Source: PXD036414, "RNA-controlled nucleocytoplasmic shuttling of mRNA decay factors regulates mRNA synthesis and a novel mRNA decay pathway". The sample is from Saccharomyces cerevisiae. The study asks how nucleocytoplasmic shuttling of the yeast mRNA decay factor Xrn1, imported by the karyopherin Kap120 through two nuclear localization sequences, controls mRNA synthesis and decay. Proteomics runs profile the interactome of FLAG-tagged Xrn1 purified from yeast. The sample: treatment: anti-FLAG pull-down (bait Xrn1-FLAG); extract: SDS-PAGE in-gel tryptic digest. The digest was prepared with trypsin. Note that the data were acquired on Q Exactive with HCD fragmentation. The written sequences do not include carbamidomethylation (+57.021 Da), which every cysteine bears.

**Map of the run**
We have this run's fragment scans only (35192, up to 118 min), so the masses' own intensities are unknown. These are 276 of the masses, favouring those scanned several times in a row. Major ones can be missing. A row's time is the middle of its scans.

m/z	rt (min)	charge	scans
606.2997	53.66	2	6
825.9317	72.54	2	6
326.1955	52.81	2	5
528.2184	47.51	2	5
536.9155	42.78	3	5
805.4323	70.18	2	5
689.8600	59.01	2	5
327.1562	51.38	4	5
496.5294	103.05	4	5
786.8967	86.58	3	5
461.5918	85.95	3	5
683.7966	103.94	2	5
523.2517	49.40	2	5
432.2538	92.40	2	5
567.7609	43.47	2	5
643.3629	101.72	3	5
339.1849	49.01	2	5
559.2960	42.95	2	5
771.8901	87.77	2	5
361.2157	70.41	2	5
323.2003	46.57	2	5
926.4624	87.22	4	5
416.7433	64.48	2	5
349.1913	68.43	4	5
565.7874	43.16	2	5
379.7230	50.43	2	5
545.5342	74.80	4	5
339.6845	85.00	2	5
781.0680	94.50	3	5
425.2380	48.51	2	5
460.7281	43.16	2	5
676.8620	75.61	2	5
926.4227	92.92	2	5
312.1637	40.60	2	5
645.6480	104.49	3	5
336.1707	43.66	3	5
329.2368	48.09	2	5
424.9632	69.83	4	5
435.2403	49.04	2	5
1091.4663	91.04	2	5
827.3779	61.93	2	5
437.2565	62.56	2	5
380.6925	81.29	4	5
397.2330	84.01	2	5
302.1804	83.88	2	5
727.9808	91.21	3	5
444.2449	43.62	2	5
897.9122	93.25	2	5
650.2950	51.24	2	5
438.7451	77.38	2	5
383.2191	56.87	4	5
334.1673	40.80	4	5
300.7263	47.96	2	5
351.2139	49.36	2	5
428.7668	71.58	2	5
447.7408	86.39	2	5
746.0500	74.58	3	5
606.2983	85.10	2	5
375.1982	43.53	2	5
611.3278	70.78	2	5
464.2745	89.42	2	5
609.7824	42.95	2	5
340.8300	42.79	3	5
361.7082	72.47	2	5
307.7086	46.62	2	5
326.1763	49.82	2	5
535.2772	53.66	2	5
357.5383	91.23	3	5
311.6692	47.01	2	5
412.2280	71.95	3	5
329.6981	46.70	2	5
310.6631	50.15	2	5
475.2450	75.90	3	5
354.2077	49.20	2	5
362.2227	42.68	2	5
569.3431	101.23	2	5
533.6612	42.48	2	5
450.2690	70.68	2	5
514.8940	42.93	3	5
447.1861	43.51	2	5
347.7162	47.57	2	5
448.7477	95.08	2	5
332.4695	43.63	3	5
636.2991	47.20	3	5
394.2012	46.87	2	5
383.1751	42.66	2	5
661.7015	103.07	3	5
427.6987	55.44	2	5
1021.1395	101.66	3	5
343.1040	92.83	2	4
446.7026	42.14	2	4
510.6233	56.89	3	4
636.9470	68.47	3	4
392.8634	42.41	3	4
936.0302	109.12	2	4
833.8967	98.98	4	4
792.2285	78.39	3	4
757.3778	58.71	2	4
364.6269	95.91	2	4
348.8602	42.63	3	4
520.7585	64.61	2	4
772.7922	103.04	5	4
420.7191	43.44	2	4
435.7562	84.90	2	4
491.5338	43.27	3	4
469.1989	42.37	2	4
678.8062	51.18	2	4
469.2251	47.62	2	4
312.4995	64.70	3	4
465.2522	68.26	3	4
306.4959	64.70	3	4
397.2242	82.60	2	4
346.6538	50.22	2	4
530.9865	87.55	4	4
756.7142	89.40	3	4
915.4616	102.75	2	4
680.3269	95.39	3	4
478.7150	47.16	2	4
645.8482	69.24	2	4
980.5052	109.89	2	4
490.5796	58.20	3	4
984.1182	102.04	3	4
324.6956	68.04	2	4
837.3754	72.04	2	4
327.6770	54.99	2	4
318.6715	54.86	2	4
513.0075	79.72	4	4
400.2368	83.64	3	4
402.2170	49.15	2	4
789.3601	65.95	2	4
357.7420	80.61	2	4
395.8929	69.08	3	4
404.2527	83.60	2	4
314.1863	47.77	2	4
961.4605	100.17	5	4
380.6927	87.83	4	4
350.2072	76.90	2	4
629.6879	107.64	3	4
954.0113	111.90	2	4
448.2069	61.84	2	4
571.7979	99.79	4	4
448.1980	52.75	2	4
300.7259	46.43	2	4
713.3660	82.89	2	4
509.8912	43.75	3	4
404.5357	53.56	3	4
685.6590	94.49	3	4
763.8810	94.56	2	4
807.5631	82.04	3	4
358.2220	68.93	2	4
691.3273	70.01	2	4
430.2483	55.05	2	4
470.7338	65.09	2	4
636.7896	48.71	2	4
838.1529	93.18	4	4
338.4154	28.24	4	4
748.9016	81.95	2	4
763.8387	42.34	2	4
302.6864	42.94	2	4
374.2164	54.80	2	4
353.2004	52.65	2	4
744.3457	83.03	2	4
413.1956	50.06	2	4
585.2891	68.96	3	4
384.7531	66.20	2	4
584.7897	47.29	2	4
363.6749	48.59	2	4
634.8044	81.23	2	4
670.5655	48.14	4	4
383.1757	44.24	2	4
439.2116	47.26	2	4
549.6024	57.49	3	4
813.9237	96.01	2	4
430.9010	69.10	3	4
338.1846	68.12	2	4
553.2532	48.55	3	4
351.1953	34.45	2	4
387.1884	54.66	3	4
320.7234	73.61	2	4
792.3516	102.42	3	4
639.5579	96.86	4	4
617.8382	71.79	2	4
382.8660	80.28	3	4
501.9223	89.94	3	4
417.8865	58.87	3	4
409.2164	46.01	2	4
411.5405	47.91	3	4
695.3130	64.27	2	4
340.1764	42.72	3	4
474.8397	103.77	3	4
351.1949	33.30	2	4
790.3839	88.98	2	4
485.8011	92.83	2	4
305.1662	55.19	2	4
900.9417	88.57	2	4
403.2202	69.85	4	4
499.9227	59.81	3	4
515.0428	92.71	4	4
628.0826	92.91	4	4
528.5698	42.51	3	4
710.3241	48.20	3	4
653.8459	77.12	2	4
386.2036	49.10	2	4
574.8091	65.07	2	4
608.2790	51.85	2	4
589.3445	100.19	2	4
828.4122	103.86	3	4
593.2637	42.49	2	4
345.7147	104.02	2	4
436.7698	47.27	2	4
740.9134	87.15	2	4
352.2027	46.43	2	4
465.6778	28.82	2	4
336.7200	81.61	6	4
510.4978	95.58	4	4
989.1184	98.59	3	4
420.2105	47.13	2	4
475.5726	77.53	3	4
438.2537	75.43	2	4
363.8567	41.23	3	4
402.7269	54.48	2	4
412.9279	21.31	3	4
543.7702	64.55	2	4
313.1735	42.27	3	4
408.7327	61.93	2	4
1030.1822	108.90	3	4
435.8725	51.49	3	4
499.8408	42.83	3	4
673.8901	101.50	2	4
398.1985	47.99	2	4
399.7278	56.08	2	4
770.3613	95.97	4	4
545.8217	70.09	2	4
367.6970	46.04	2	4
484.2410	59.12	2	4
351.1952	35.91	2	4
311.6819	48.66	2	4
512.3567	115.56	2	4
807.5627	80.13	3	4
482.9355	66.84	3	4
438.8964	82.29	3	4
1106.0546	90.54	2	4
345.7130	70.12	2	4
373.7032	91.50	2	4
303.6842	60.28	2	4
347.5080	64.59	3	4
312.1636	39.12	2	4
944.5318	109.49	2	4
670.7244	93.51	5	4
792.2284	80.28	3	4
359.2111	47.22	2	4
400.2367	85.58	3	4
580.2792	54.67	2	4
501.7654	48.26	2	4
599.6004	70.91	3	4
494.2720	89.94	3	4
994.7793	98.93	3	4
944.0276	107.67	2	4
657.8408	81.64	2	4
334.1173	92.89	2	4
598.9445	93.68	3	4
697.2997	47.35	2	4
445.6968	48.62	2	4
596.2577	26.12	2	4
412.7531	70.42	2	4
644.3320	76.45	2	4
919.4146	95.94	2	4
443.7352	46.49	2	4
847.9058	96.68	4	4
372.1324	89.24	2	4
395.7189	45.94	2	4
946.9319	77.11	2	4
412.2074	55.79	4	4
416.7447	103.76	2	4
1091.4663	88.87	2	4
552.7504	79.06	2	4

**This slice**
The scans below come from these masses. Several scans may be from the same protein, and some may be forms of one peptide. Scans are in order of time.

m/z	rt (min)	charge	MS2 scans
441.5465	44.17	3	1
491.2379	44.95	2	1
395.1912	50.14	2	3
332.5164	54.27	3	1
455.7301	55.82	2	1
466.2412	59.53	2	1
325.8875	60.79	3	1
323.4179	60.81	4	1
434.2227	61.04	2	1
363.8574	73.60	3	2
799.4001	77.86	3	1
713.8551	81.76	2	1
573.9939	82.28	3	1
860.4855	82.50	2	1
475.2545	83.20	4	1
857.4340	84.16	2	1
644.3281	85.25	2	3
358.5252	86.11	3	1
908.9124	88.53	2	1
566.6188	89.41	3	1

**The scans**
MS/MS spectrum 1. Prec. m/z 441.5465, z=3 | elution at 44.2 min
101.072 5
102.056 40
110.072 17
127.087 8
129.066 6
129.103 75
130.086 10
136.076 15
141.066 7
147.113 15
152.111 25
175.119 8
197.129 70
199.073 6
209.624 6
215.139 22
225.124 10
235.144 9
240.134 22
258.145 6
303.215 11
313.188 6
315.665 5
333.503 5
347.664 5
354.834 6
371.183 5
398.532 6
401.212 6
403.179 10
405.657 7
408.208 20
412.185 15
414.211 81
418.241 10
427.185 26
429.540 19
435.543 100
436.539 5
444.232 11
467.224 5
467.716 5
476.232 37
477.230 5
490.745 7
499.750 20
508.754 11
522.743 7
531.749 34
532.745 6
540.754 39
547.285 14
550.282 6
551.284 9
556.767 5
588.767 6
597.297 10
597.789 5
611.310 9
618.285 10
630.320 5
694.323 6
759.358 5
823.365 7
Peptide call: ELEKEM(ox)EDRK (99%)
Peak assignments: 102.06 = a1, 129.10 = y1-H2O, 130.09 = y1-NH3, 147.11 = y1, 152.11 = y2++, 209.62 = y3++, 215.14 = a2, 225.12 = b2-H2O, 240.13 = internal EK-H2O, 258.15 = internal EK, 303.22 = y2, 315.67 = y5-CH4SO++, 347.66 = y5++, 398.53 = y9+++, 401.21 = y3-NH3, 403.18 = y6-H2O++, 412.19 = y6++, 418.24 = y3, 435.54 = parent-H2O+++, 444.23 = y7-CH4SO++, 467.22 = y7-H2O++, 467.72 = y7-NH3++, 476.23 = y7++, 508.75 = y8-CH4SO++, 531.75 = y8-H2O++, 540.75 = y8++, 547.29 = y4, 588.77 = b9++, 597.30 = y9++, 611.31 = b5-H2O, 630.32 = y5-CH4SO, 694.32 = y5, 823.37 = y6

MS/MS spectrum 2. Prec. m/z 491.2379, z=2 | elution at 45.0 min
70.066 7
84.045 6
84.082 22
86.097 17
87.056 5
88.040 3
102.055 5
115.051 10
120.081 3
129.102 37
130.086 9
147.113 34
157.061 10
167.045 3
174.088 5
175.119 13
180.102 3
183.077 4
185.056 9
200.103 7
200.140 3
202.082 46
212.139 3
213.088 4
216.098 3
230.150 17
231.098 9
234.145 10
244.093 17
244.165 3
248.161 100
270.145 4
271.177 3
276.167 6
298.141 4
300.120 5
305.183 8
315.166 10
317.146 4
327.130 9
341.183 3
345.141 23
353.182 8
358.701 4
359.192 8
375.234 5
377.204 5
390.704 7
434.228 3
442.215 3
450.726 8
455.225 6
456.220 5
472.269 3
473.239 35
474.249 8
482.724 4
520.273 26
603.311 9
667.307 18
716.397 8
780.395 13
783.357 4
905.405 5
Peptide call: SNLM(ox)SQASK (99%)
Peak assignments: 84.05 = Imm-Q-NH3, 84.08 = Imm-K-NH3, 86.10 = Imm-L/I, 87.06 = Imm-N, 129.10 = y1-H2O, 130.09 = y1-NH3, 147.11 = y1, 174.09 = a2, 185.06 = b2-NH3, 202.08 = b2, 234.15 = y2, 298.14 = b3-NH3, 305.18 = y3, 315.17 = b3, 358.70 = y7-CH4SO++, 390.70 = y7++, 482.72 = parent-NH3++, 520.27 = y5, 603.31 = y6-CH4SO, 667.31 = y6, 716.40 = y7-CH4SO, 780.40 = y7

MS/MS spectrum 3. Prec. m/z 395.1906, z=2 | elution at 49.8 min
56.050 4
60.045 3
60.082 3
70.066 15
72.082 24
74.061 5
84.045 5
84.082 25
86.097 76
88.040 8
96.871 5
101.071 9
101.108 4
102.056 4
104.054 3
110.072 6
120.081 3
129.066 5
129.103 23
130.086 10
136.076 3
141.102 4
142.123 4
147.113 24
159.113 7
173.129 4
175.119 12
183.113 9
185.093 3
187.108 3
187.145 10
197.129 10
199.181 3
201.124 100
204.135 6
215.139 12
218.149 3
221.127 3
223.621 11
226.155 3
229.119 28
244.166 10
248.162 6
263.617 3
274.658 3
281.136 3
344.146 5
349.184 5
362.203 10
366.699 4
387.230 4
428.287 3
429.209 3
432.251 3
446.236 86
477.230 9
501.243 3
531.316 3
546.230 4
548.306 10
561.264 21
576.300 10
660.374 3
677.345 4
Peptide call: DLDPSSR (85%)
Peak assignments: 60.05 = Imm-S, 70.07 = Imm-P, 86.10 = Imm-L/I, 88.04 = a1, 175.12 = y1, 185.09 = internal PS, 201.12 = a2, 223.62 = y4++, 229.12 = b2, 281.14 = y5++, 344.15 = b3, 349.18 = y3, 429.21 = y4-NH3, 446.24 = y4, 561.26 = y5

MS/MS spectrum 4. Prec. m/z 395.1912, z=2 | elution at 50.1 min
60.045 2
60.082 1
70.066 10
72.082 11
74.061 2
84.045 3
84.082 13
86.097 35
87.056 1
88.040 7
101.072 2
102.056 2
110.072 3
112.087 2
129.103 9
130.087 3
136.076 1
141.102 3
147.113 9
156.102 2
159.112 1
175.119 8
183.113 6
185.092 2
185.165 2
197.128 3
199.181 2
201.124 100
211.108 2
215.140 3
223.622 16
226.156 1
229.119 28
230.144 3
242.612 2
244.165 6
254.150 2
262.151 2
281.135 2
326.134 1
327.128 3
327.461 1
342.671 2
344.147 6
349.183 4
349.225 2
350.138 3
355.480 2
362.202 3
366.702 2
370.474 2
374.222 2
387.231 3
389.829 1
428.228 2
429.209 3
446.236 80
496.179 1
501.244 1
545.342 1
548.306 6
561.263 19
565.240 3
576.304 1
The same precursor as scan 3 and at about the same time. Shared peaks include scan 3's b2, b3, y1, y3, y4, y4++, y5 and y5++.
Peptide call: DLDPSSR (98%)
Peak assignments: 60.05 = Imm-S, 70.07 = Imm-P, 86.10 = Imm-L/I, 88.04 = a1, 112.09 = Imm-R-NH3, 175.12 = y1, 185.09 = internal PS, 201.12 = a2, 211.11 = b2-H2O, 223.62 = y4++, 229.12 = b2, 262.15 = y2, 281.14 = y5++, 326.13 = b3-H2O, 344.15 = b3, 349.18 = y3, 428.23 = y4-H2O, 429.21 = y4-NH3, 446.24 = y4, 561.26 = y5

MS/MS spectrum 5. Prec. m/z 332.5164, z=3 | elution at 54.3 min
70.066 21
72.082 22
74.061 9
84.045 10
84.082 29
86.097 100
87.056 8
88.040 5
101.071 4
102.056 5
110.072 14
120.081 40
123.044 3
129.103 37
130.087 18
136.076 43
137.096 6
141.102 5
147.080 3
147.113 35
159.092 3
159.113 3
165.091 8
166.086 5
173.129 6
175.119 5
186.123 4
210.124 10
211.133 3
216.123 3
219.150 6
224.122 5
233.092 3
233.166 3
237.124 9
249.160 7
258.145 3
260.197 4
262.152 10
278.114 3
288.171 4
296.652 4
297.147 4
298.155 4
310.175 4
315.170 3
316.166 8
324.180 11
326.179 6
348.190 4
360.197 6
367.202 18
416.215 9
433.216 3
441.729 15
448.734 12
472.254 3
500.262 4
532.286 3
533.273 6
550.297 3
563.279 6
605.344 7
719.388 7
Peptide call: LYNCIGKK (90%)
Peak assignments: 74.06 = y1++, 84.08 = Imm-K-NH3, 86.10 = Imm-L/I, 87.06 = Imm-N, 129.10 = y1-H2O, 130.09 = y1-NH3, 136.08 = Imm-Y, 147.11 = y1, 249.16 = a2, 360.20 = y6++, 416.22 = b7-H2O++, 433.22 = y7-NH3++, 441.73 = y7++, 605.34 = y5, 719.39 = y6

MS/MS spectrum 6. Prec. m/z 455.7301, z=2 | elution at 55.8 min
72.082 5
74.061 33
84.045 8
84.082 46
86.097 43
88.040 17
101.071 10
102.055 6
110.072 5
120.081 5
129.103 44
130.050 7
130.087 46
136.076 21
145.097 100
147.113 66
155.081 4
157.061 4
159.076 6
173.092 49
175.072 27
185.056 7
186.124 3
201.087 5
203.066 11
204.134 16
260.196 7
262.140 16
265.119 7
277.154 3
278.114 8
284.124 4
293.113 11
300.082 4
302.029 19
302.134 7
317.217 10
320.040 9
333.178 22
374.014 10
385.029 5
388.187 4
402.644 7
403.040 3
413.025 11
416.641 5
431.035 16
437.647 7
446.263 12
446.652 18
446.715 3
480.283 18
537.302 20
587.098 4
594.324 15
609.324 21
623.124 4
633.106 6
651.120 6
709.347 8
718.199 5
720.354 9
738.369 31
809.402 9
Peptide call: TAEYIADK (99%)
Peak assignments: 74.06 = a1, 84.05 = Imm-E-H2O, 84.08 = Imm-K-NH3, 86.10 = Imm-L/I, 88.04 = Imm-D, 102.06 = Imm-E, 129.10 = y1-H2O, 130.09 = y1-NH3, 136.08 = Imm-Y, 145.10 = a2, 147.11 = y1, 155.08 = b2-H2O, 173.09 = b2, 201.09 = internal AE, 262.14 = y2, 265.12 = internal EY-CO, 277.15 = internal YI, 284.12 = b3-H2O, 293.11 = internal EY, 302.13 = b3, 333.18 = y3, 446.26 = y4, 609.32 = y5, 720.35 = y6-H2O, 738.37 = y6, 809.40 = y7

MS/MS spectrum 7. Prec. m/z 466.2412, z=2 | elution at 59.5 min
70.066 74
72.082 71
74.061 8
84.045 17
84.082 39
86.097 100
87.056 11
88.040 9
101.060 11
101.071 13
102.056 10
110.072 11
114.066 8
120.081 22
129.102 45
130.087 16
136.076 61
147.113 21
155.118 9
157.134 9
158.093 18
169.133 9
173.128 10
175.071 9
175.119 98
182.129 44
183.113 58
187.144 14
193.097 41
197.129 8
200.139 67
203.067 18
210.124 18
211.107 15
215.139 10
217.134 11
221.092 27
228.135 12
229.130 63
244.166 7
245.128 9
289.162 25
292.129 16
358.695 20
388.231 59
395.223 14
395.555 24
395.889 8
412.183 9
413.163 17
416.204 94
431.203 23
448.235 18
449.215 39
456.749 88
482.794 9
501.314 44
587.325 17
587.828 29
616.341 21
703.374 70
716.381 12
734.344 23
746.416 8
Peptide call: unknown

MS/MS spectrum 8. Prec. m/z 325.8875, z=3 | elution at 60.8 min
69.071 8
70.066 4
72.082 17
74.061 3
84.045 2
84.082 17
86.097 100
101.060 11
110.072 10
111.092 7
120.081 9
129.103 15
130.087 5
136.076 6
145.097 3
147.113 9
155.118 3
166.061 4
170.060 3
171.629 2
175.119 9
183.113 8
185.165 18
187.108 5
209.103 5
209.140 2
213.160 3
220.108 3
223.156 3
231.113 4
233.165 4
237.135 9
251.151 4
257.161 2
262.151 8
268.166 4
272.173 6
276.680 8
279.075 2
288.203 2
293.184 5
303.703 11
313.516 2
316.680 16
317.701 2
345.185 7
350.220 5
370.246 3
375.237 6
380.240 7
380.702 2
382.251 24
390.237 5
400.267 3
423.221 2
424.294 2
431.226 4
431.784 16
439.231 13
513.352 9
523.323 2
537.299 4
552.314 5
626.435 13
Peptide call: IVHLLKPR (99%)
Peak assignments: 70.07 = Imm-P, 72.08 = Imm-V, 84.08 = Imm-K-NH3, 86.10 = Imm-L/I, 110.07 = Imm-H, 175.12 = y1, 185.17 = a2, 209.14 = internal VH-CO, 213.16 = b2, 223.16 = internal HL-CO, 237.14 = internal VH, 251.15 = internal HL, 272.17 = y2, 350.22 = b3, 382.25 = y6++, 400.27 = y3, 431.78 = y7++, 513.35 = y4, 626.44 = y5

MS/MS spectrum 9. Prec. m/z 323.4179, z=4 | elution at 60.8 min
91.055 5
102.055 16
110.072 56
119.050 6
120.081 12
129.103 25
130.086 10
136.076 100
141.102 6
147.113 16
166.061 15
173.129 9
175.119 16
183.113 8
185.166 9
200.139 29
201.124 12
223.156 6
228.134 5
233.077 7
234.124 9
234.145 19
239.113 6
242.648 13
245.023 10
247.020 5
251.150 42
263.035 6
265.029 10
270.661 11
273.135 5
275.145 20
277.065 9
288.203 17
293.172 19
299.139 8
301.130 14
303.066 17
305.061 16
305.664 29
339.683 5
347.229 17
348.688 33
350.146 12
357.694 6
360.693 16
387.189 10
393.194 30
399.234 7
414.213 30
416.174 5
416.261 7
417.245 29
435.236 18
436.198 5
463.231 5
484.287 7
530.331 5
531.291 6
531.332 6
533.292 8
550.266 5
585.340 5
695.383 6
Peptide call: IHYYETHLSK (99%)
Peak assignments: 102.06 = Imm-E, 110.07 = Imm-H, 129.10 = y1-H2O, 130.09 = y1-NH3, 136.08 = Imm-Y, 147.11 = y1, 173.13 = internal LS-CO, 183.11 = internal LS-H2O, 201.12 = internal LS, 223.16 = a2, 234.15 = y2, 239.11 = internal TH, 242.65 = y4++, 251.15 = b2, 273.14 = internal HY-CO, 293.17 = y5++, 301.13 = internal HY, 347.23 = y3, 348.69 = y6-H2O++, 357.69 = y6++, 393.19 = y9+++, 414.21 = b3, 484.29 = y4, 585.34 = y5

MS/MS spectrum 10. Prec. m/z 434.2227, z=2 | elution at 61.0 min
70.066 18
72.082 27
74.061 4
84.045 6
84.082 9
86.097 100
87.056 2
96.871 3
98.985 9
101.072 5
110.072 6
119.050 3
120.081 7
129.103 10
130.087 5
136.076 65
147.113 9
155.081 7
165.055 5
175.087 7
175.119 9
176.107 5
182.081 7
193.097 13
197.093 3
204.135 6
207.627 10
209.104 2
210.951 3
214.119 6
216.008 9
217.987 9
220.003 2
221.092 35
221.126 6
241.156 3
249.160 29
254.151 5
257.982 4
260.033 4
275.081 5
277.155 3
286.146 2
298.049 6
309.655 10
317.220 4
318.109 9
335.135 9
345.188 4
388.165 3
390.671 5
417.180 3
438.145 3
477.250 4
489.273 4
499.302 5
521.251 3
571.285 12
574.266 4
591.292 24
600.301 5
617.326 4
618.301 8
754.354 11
Against scan 5, this peptide measures about 128.10 Da lighter. Shared peaks include that scan's y1. Moved by the same mass: scan 5's y5 to 477.25 (y4 here), y6 to 591.29 (y5 here).
Peptide call: LYNCIGK (99%)
Peak assignments: 84.08 = Imm-K-NH3, 86.10 = Imm-L/I, 87.06 = Imm-N, 129.10 = y1-H2O, 130.09 = y1-NH3, 136.08 = Imm-Y, 147.11 = y1, 204.14 = y2, 249.16 = a2, 275.08 = internal NC, 277.16 = b2, 317.22 = y3, 388.17 = internal NCI, 438.15 = internal YNC, 477.25 = y4, 574.27 = y5-NH3, 591.29 = y5, 754.35 = y6

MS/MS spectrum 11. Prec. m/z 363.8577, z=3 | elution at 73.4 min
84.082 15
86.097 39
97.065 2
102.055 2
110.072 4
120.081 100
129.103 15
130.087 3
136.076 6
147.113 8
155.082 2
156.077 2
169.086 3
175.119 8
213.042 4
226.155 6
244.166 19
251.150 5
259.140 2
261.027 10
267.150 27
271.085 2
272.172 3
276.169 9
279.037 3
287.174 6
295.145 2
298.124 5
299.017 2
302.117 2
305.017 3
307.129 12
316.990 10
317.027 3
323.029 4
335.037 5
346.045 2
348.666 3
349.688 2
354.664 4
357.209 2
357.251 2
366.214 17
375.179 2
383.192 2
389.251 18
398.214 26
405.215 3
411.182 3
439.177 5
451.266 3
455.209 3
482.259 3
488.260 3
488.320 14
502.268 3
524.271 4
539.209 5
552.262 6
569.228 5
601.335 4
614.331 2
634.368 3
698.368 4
Peptide call: FFPGM(ox)HLPK (98%)
Peak assignments: 84.08 = Imm-K-NH3, 86.10 = Imm-L/I, 110.07 = Imm-H, 120.08 = Imm-F, 129.10 = y1-H2O, 130.09 = y1-NH3, 147.11 = y1, 155.08 = internal PG, 226.16 = y2-H2O, 244.17 = y2, 251.15 = internal HL, 267.15 = a2, 295.15 = b2, 302.12 = internal PGM(ox), 349.69 = y6++, 357.25 = y3, 366.21 = y7-CH4SO++, 398.21 = y7++, 439.18 = internal PGM(ox)H, 455.21 = internal GM(ox)HL, 552.26 = internal PGM(ox)HL, 634.37 = y6-CH4SO, 698.37 = y6

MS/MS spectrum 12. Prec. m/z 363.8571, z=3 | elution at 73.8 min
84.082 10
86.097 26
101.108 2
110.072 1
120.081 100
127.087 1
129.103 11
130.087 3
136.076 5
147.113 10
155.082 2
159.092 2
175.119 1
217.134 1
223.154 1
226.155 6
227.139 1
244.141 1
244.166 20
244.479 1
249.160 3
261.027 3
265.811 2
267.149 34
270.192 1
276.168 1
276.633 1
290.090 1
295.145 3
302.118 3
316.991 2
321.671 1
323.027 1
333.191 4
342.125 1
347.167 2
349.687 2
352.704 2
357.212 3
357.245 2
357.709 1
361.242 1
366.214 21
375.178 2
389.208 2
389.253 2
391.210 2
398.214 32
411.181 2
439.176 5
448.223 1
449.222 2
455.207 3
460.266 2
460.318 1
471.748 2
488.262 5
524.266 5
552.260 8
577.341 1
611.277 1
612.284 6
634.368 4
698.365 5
The same precursor as scan 11 and at about the same time. The peaks in common include scan 11's b2, y1, y2, y6, y6++ and y7++.
Peptide call: FFPGM(ox)HLPK (99%)
Peak assignments: 84.08 = Imm-K-NH3, 86.10 = Imm-L/I, 101.11 = Imm-K, 110.07 = Imm-H, 120.08 = Imm-F, 127.09 = internal PG-CO, 129.10 = y1-H2O, 130.09 = y1-NH3, 147.11 = y1, 155.08 = internal PG, 226.16 = y2-H2O, 227.14 = y2-NH3, 244.17 = y2, 265.81 = y7+++, 267.15 = a2, 295.15 = b2, 302.12 = internal PGM(ox), 342.13 = internal GM(ox)H, 349.69 = y6++, 366.21 = y7-CH4SO++, 398.21 = y7++, 439.18 = internal PGM(ox)H, 449.22 = b4, 455.21 = internal GM(ox)HL, 471.75 = y8++, 552.26 = internal PGM(ox)HL, 634.37 = y6-CH4SO, 698.37 = y6

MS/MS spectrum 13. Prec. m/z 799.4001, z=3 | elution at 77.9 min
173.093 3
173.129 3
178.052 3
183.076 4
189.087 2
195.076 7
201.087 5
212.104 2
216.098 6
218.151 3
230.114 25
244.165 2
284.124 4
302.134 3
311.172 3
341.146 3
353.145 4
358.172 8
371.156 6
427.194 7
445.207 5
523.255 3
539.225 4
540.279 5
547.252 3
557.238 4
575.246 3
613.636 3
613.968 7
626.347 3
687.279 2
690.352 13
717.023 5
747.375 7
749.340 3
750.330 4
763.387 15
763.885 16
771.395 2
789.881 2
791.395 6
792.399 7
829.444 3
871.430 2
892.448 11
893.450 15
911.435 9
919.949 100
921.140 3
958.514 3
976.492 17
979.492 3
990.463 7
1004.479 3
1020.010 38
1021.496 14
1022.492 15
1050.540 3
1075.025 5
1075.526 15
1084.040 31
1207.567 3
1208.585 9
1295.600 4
Peptide call: TQQSLPTDAQNDRLQQPWNR (90%)
Peak assignments: 212.10 = b2-H2O, 216.10 = internal QS, 230.11 = b2, 341.15 = b3-NH3, 358.17 = b3, 427.19 = b4-H2O, 445.21 = b4, 540.28 = b5-H2O, 763.39 = y12++, 763.89 = y12++ 13C, 911.44 = y15-NH3++, 919.95 = y15++, 976.49 = y16++, 1020.01 = y17++, 1075.03 = y18-H2O++, 1075.53 = y18-NH3++, 1084.04 = y18++

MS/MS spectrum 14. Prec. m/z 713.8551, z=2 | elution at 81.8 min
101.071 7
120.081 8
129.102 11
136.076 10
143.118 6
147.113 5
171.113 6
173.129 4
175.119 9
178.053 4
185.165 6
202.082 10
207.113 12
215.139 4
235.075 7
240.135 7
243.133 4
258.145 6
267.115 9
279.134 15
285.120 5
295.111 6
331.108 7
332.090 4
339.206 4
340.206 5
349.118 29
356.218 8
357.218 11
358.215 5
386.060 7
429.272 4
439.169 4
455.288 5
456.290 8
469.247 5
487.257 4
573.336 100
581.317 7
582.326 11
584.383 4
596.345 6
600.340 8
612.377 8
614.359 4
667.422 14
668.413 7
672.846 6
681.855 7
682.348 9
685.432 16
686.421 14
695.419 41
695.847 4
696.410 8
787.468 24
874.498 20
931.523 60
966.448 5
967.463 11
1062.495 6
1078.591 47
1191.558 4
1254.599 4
Peptide call: NSM(ox)FGSTIPSTLR (99%)
Peak assignments: 120.08 = Imm-F, 175.12 = y1, 202.08 = b2, 215.14 = internal TI, 235.08 = internal SM(ox), 267.12 = internal M(ox)F-CO, 285.12 = b3-CH4SO, 295.11 = internal M(ox)F, 331.11 = b3-H2O, 332.09 = b3-NH3, 349.12 = b3, 439.17 = internal SM(ox)FG, 573.34 = y5, 668.41 = y6-H2O, 681.86 = parent-CH4SO++, 686.42 = y6, 787.47 = y7, 874.50 = y8, 931.52 = y9, 1078.59 = y10

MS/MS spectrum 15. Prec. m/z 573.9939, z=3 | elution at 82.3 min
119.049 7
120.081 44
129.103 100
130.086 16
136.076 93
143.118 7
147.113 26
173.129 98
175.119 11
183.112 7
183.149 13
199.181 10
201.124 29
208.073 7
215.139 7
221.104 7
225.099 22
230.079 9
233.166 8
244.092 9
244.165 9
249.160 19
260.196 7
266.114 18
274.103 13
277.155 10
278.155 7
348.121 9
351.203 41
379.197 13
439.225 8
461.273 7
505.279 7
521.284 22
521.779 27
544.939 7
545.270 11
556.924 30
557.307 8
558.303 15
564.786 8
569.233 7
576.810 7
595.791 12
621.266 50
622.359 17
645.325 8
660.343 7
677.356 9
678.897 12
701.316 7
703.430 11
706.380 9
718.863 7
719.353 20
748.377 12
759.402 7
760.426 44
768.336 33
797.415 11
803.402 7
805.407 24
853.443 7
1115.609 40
Peptide call: SLYLKPNNSSATALLK (90%)
Peak assignments: 129.10 = y1-H2O, 130.09 = y1-NH3, 136.08 = Imm-Y, 147.11 = y1, 173.13 = a2, 183.11 = b2-H2O, 201.12 = b2, 260.20 = y2, 558.30 = y11++, 622.36 = y12++, 678.90 = y13++, 703.43 = y7, 760.43 = y14++, 1115.61 = y11

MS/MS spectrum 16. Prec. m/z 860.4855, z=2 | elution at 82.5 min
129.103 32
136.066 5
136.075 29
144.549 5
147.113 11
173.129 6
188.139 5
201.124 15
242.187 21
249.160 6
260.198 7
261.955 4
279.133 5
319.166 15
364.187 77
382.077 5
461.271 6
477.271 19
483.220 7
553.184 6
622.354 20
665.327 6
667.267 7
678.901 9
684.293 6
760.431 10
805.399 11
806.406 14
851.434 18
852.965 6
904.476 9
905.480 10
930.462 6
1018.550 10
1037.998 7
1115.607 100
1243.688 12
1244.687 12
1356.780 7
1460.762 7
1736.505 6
Same neutral mass as scan 15, at another charge and at about the same time. The peaks in common include that scan's b2, y1, y2, y11, y12++, y13++ and y14++.
Peptide call: SLYLKPNNSSATALLK (90%)
Peak assignments: 129.10 = y1-H2O, 136.08 = Imm-Y, 147.11 = y1, 173.13 = a2, 201.12 = b2, 242.19 = y2-H2O, 260.20 = y2, 364.19 = b3, 477.27 = b4, 622.35 = y12++, 678.90 = y13++, 760.43 = y14++, 1018.55 = y10, 1115.61 = y11, 1243.69 = y12, 1244.69 = y12 13C, 1356.78 = y13, 1460.76 = b14

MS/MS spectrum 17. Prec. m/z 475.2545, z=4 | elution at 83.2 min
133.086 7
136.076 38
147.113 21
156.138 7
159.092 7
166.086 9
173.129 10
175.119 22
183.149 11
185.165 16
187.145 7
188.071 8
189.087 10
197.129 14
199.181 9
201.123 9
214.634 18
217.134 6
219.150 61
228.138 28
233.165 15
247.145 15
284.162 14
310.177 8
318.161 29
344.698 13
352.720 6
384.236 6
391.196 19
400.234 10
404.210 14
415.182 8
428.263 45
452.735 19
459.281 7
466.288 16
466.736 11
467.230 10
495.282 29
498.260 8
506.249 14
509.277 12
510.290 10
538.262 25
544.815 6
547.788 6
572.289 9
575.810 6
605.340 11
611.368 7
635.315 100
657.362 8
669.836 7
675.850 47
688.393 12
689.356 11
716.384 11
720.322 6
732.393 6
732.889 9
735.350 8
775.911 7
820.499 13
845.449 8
Peptide call: FVTSLPHRDPIPFSER (99%)
Peak assignments: 175.12 = y1, 219.15 = a2, 247.15 = b2, 318.16 = y5++, 391.20 = y3, 506.25 = internal PHRD, 538.26 = y4, 575.81 = b10++, 635.32 = y5, 675.85 = y11++, 716.38 = internal PHRDPI, 732.39 = y12++, 732.89 = y12++ 13C, 775.91 = y13++, 845.45 = y7

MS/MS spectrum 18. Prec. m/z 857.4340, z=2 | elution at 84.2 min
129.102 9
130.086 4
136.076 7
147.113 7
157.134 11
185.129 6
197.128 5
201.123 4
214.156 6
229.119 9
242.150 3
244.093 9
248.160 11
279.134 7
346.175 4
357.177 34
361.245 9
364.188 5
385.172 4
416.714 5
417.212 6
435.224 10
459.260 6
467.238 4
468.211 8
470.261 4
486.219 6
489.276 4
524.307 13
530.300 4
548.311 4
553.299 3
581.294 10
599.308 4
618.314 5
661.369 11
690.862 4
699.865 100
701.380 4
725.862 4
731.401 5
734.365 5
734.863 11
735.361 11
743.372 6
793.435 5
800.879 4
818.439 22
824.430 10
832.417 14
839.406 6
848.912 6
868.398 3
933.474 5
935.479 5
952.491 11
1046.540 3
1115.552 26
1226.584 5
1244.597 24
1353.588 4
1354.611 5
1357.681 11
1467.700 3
Peptide call: LDQLEYQYHYLTK (90%)
Peak assignments: 129.10 = y1-H2O, 130.09 = y1-NH3, 136.08 = Imm-Y, 147.11 = y1, 201.12 = a2, 214.16 = internal QL-CO, 229.12 = b2, 242.15 = internal QL, 244.09 = internal DQ, 248.16 = y2, 357.18 = b3, 361.25 = y3, 470.26 = b4, 486.22 = internal DQLE, 524.31 = y4, 581.29 = b5-H2O, 599.31 = b5, 661.37 = y5, 734.37 = y11-H2O++, 734.86 = y11-NH3++, 735.36 = y11-NH3++ 13C, 743.37 = y11++, 800.88 = y12++, 824.43 = y6, 848.91 = parent-NH3++, 952.49 = y7, 1115.55 = y8, 1226.58 = y9-H2O, 1244.60 = y9, 1357.68 = y10

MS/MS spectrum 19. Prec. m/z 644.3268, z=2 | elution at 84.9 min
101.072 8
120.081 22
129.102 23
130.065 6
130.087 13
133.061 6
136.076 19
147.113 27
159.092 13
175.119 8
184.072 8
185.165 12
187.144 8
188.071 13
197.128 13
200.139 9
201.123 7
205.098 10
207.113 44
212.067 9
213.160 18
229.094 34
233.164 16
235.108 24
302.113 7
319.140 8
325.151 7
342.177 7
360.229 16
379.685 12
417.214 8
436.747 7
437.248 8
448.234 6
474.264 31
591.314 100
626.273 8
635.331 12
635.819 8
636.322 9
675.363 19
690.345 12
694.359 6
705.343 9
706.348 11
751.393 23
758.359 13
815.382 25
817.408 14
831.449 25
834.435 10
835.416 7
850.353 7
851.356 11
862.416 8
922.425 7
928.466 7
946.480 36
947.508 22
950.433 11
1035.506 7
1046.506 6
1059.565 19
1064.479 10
Peptide call: NNLDGVNILCR (99%)
Peak assignments: 175.12 = y1, 212.07 = b2-NH3, 229.09 = b2, 325.15 = b3-NH3, 342.18 = b3, 448.23 = y3, 635.33 = parent-H2O++, 635.82 = parent-NH3++, 636.32 = parent-NH3++ 13C, 675.36 = y5, 831.45 = y7, 928.47 = y8-H2O, 946.48 = y8, 1059.57 = y9

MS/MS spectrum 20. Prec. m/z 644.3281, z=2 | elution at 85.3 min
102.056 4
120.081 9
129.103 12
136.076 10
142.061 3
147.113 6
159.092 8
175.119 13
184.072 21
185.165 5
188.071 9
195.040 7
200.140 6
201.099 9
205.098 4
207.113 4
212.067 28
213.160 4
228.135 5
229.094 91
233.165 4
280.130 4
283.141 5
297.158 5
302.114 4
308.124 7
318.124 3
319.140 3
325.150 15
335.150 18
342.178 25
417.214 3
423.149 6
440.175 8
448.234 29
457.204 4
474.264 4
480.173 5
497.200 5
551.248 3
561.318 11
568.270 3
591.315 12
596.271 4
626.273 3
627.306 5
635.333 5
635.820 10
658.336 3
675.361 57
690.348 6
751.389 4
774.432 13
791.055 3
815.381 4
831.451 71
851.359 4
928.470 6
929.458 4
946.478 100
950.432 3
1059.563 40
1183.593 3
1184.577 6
Same precursor as scan 19 and at about the same time. Recurring here: that scan's b2, b3, y1, y3, y5, y7, y8 and y9.
Peptide call: NNLDGVNILCR (99%)
Peak assignments: 175.12 = y1, 200.14 = internal NL-CO, 201.10 = a2, 212.07 = b2-NH3, 228.14 = internal NL, 229.09 = b2, 318.12 = y2-NH3, 325.15 = b3-NH3, 335.15 = y2, 342.18 = b3, 440.18 = b4-NH3, 448.23 = y3, 457.20 = b4, 497.20 = b5-NH3, 561.32 = y4, 596.27 = b6-NH3, 635.82 = parent-NH3++, 658.34 = y5-NH3, 675.36 = y5, 774.43 = y6, 831.45 = y7, 928.47 = y8-H2O, 929.46 = y8-NH3, 946.48 = y8, 1059.56 = y9

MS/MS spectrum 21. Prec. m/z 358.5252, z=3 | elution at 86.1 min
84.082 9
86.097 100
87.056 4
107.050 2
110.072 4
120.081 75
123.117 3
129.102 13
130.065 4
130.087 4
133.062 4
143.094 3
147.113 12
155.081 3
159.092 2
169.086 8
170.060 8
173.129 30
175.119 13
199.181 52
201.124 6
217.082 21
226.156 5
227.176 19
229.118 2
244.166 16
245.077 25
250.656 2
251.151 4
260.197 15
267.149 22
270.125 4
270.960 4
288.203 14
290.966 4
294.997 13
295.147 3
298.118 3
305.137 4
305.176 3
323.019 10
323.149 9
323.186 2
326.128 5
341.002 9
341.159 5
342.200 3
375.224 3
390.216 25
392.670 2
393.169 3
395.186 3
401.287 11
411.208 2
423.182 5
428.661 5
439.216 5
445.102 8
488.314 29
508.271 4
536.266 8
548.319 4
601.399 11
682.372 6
Compared with scan 12, this peptide measures about 16.00 Da lighter. Shared peaks include scan 12's b2, y1 and y2. Moved by the same mass, divided by the ion's charge: scan 12's y6 to 682.37, y7++ to 390.22.
Peptide call: FFPGMHLPK (98%)
Peak assignments: 84.08 = Imm-K-NH3, 86.10 = Imm-L/I, 110.07 = Imm-H, 120.08 = Imm-F, 129.10 = y1-H2O, 130.09 = y1-NH3, 147.11 = y1, 226.16 = y2-H2O, 244.17 = y2, 267.15 = a2, 295.15 = b2, 326.13 = internal GMH, 390.22 = y7++, 423.18 = internal PGMH, 439.22 = internal GMHL, 536.27 = internal PGMHL, 682.37 = y6

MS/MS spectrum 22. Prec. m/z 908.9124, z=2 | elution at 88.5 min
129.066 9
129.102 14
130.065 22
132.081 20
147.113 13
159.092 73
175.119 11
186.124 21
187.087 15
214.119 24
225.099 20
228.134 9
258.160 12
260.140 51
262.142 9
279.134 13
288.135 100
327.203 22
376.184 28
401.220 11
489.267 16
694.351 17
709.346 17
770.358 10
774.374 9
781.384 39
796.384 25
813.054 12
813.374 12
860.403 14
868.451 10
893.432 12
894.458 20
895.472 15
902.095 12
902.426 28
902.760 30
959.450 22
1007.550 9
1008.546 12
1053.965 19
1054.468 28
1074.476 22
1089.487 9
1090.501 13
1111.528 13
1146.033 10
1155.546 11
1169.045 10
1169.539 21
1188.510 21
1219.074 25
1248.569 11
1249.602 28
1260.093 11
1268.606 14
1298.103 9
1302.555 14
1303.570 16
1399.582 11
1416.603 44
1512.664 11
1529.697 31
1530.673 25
Peptide call: TWLNNNDYSGYINDK (99%)
Peak assignments: 129.10 = y1-H2O, 147.11 = y1, 159.09 = Imm-W, 228.13 = internal LN, 260.14 = a2, 262.14 = y2, 288.14 = b2, 376.18 = y3, 401.22 = b3, 489.27 = y4, 709.35 = y6, 796.38 = y7, 959.45 = y8, 1074.48 = y9, 1188.51 = y10, 1302.56 = y11, 1303.57 = y11 13C, 1399.58 = y12-NH3, 1416.60 = y12, 1512.66 = y13-NH3, 1529.70 = y13

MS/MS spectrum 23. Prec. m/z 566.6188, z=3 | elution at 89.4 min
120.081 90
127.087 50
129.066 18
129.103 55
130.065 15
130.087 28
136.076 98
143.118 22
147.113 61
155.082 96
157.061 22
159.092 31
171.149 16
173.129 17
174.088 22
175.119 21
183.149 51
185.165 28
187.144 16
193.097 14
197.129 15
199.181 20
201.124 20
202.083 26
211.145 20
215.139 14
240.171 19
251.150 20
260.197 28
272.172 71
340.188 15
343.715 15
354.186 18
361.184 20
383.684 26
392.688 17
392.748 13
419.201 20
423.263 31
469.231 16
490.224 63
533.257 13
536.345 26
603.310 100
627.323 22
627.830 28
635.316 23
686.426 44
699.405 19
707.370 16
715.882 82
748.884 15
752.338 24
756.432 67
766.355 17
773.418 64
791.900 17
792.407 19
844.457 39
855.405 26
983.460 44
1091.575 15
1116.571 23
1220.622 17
Peptide call: NSEIHCSLGYLYLK isolated at M+1 (99%)
Peak assignments: 129.10 = y1-H2O, 130.09 = y1-NH3, 136.08 = Imm-Y, 147.11 = y1, 174.09 = a2, 202.08 = b2, 260.20 = y2, 423.26 = y3, 536.35 = y4, 627.32 = y10++, 627.83 = y10++ 13C, 699.41 = y5, 756.43 = y6, 791.90 = y13++, 792.41 = y13++ 13C, 1116.57 = y9

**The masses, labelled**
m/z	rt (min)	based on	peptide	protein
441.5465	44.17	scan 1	ELEKEM(ox)EDRK	BUD22
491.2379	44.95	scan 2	SNLM(ox)SQASK	CDC16
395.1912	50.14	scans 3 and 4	DLDPSSR	CDC16
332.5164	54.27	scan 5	LYNCIGKK	BUD22
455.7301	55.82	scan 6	TAEYIADK	CDC16
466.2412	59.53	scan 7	unlabelled	-
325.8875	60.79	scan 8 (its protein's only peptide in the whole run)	IVHLLKPR	PUF4 (rests on one peptide)
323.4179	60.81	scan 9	IHYYETHLSK	BUD22
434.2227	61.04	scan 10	LYNCIGK	BUD22
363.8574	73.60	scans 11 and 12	FFPGM(ox)HLPK	CDC16
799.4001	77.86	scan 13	TQQSLPTDAQNDRLQQPWNR	CDC16
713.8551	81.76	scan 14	NSM(ox)FGSTIPSTLR	CDC16
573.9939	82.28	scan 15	SLYLKPNNSSATALLK	CDC16
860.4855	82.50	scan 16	SLYLKPNNSSATALLK	CDC16
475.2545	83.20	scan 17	FVTSLPHRDPIPFSER	HOG1
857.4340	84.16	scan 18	LDQLEYQYHYLTK	BUD22
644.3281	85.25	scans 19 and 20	NNLDGVNILCR	CDC16
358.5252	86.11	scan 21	FFPGMHLPK	CDC16
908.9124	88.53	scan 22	TWLNNNDYSGYINDK	BUD22
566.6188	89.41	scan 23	NSEIHCSLGYLYLK isolated at M+1	CDC16

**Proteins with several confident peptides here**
- Scans 1, 5, 9, 10, 18 and 22: 6 peptides of Bud site selection protein 22 (BUD22, Q04347). These scans cover residues 12-24, 39-46, 79-88, 163-177 and 434-443 of its 519 residues.
- Scans 2, 3, 4, 6, 11, 12, 13, 14, 15, 16, 19, 20, 21 and 23: 9 peptides of Anaphase-promoting complex subunit CDC16 (CDC16, P09798). These scans cover residues 70-89, 147-159, 248-255, 289-299, 594-602, 665-671, 707-720, 734-749 and 770-778 of its 840 residues.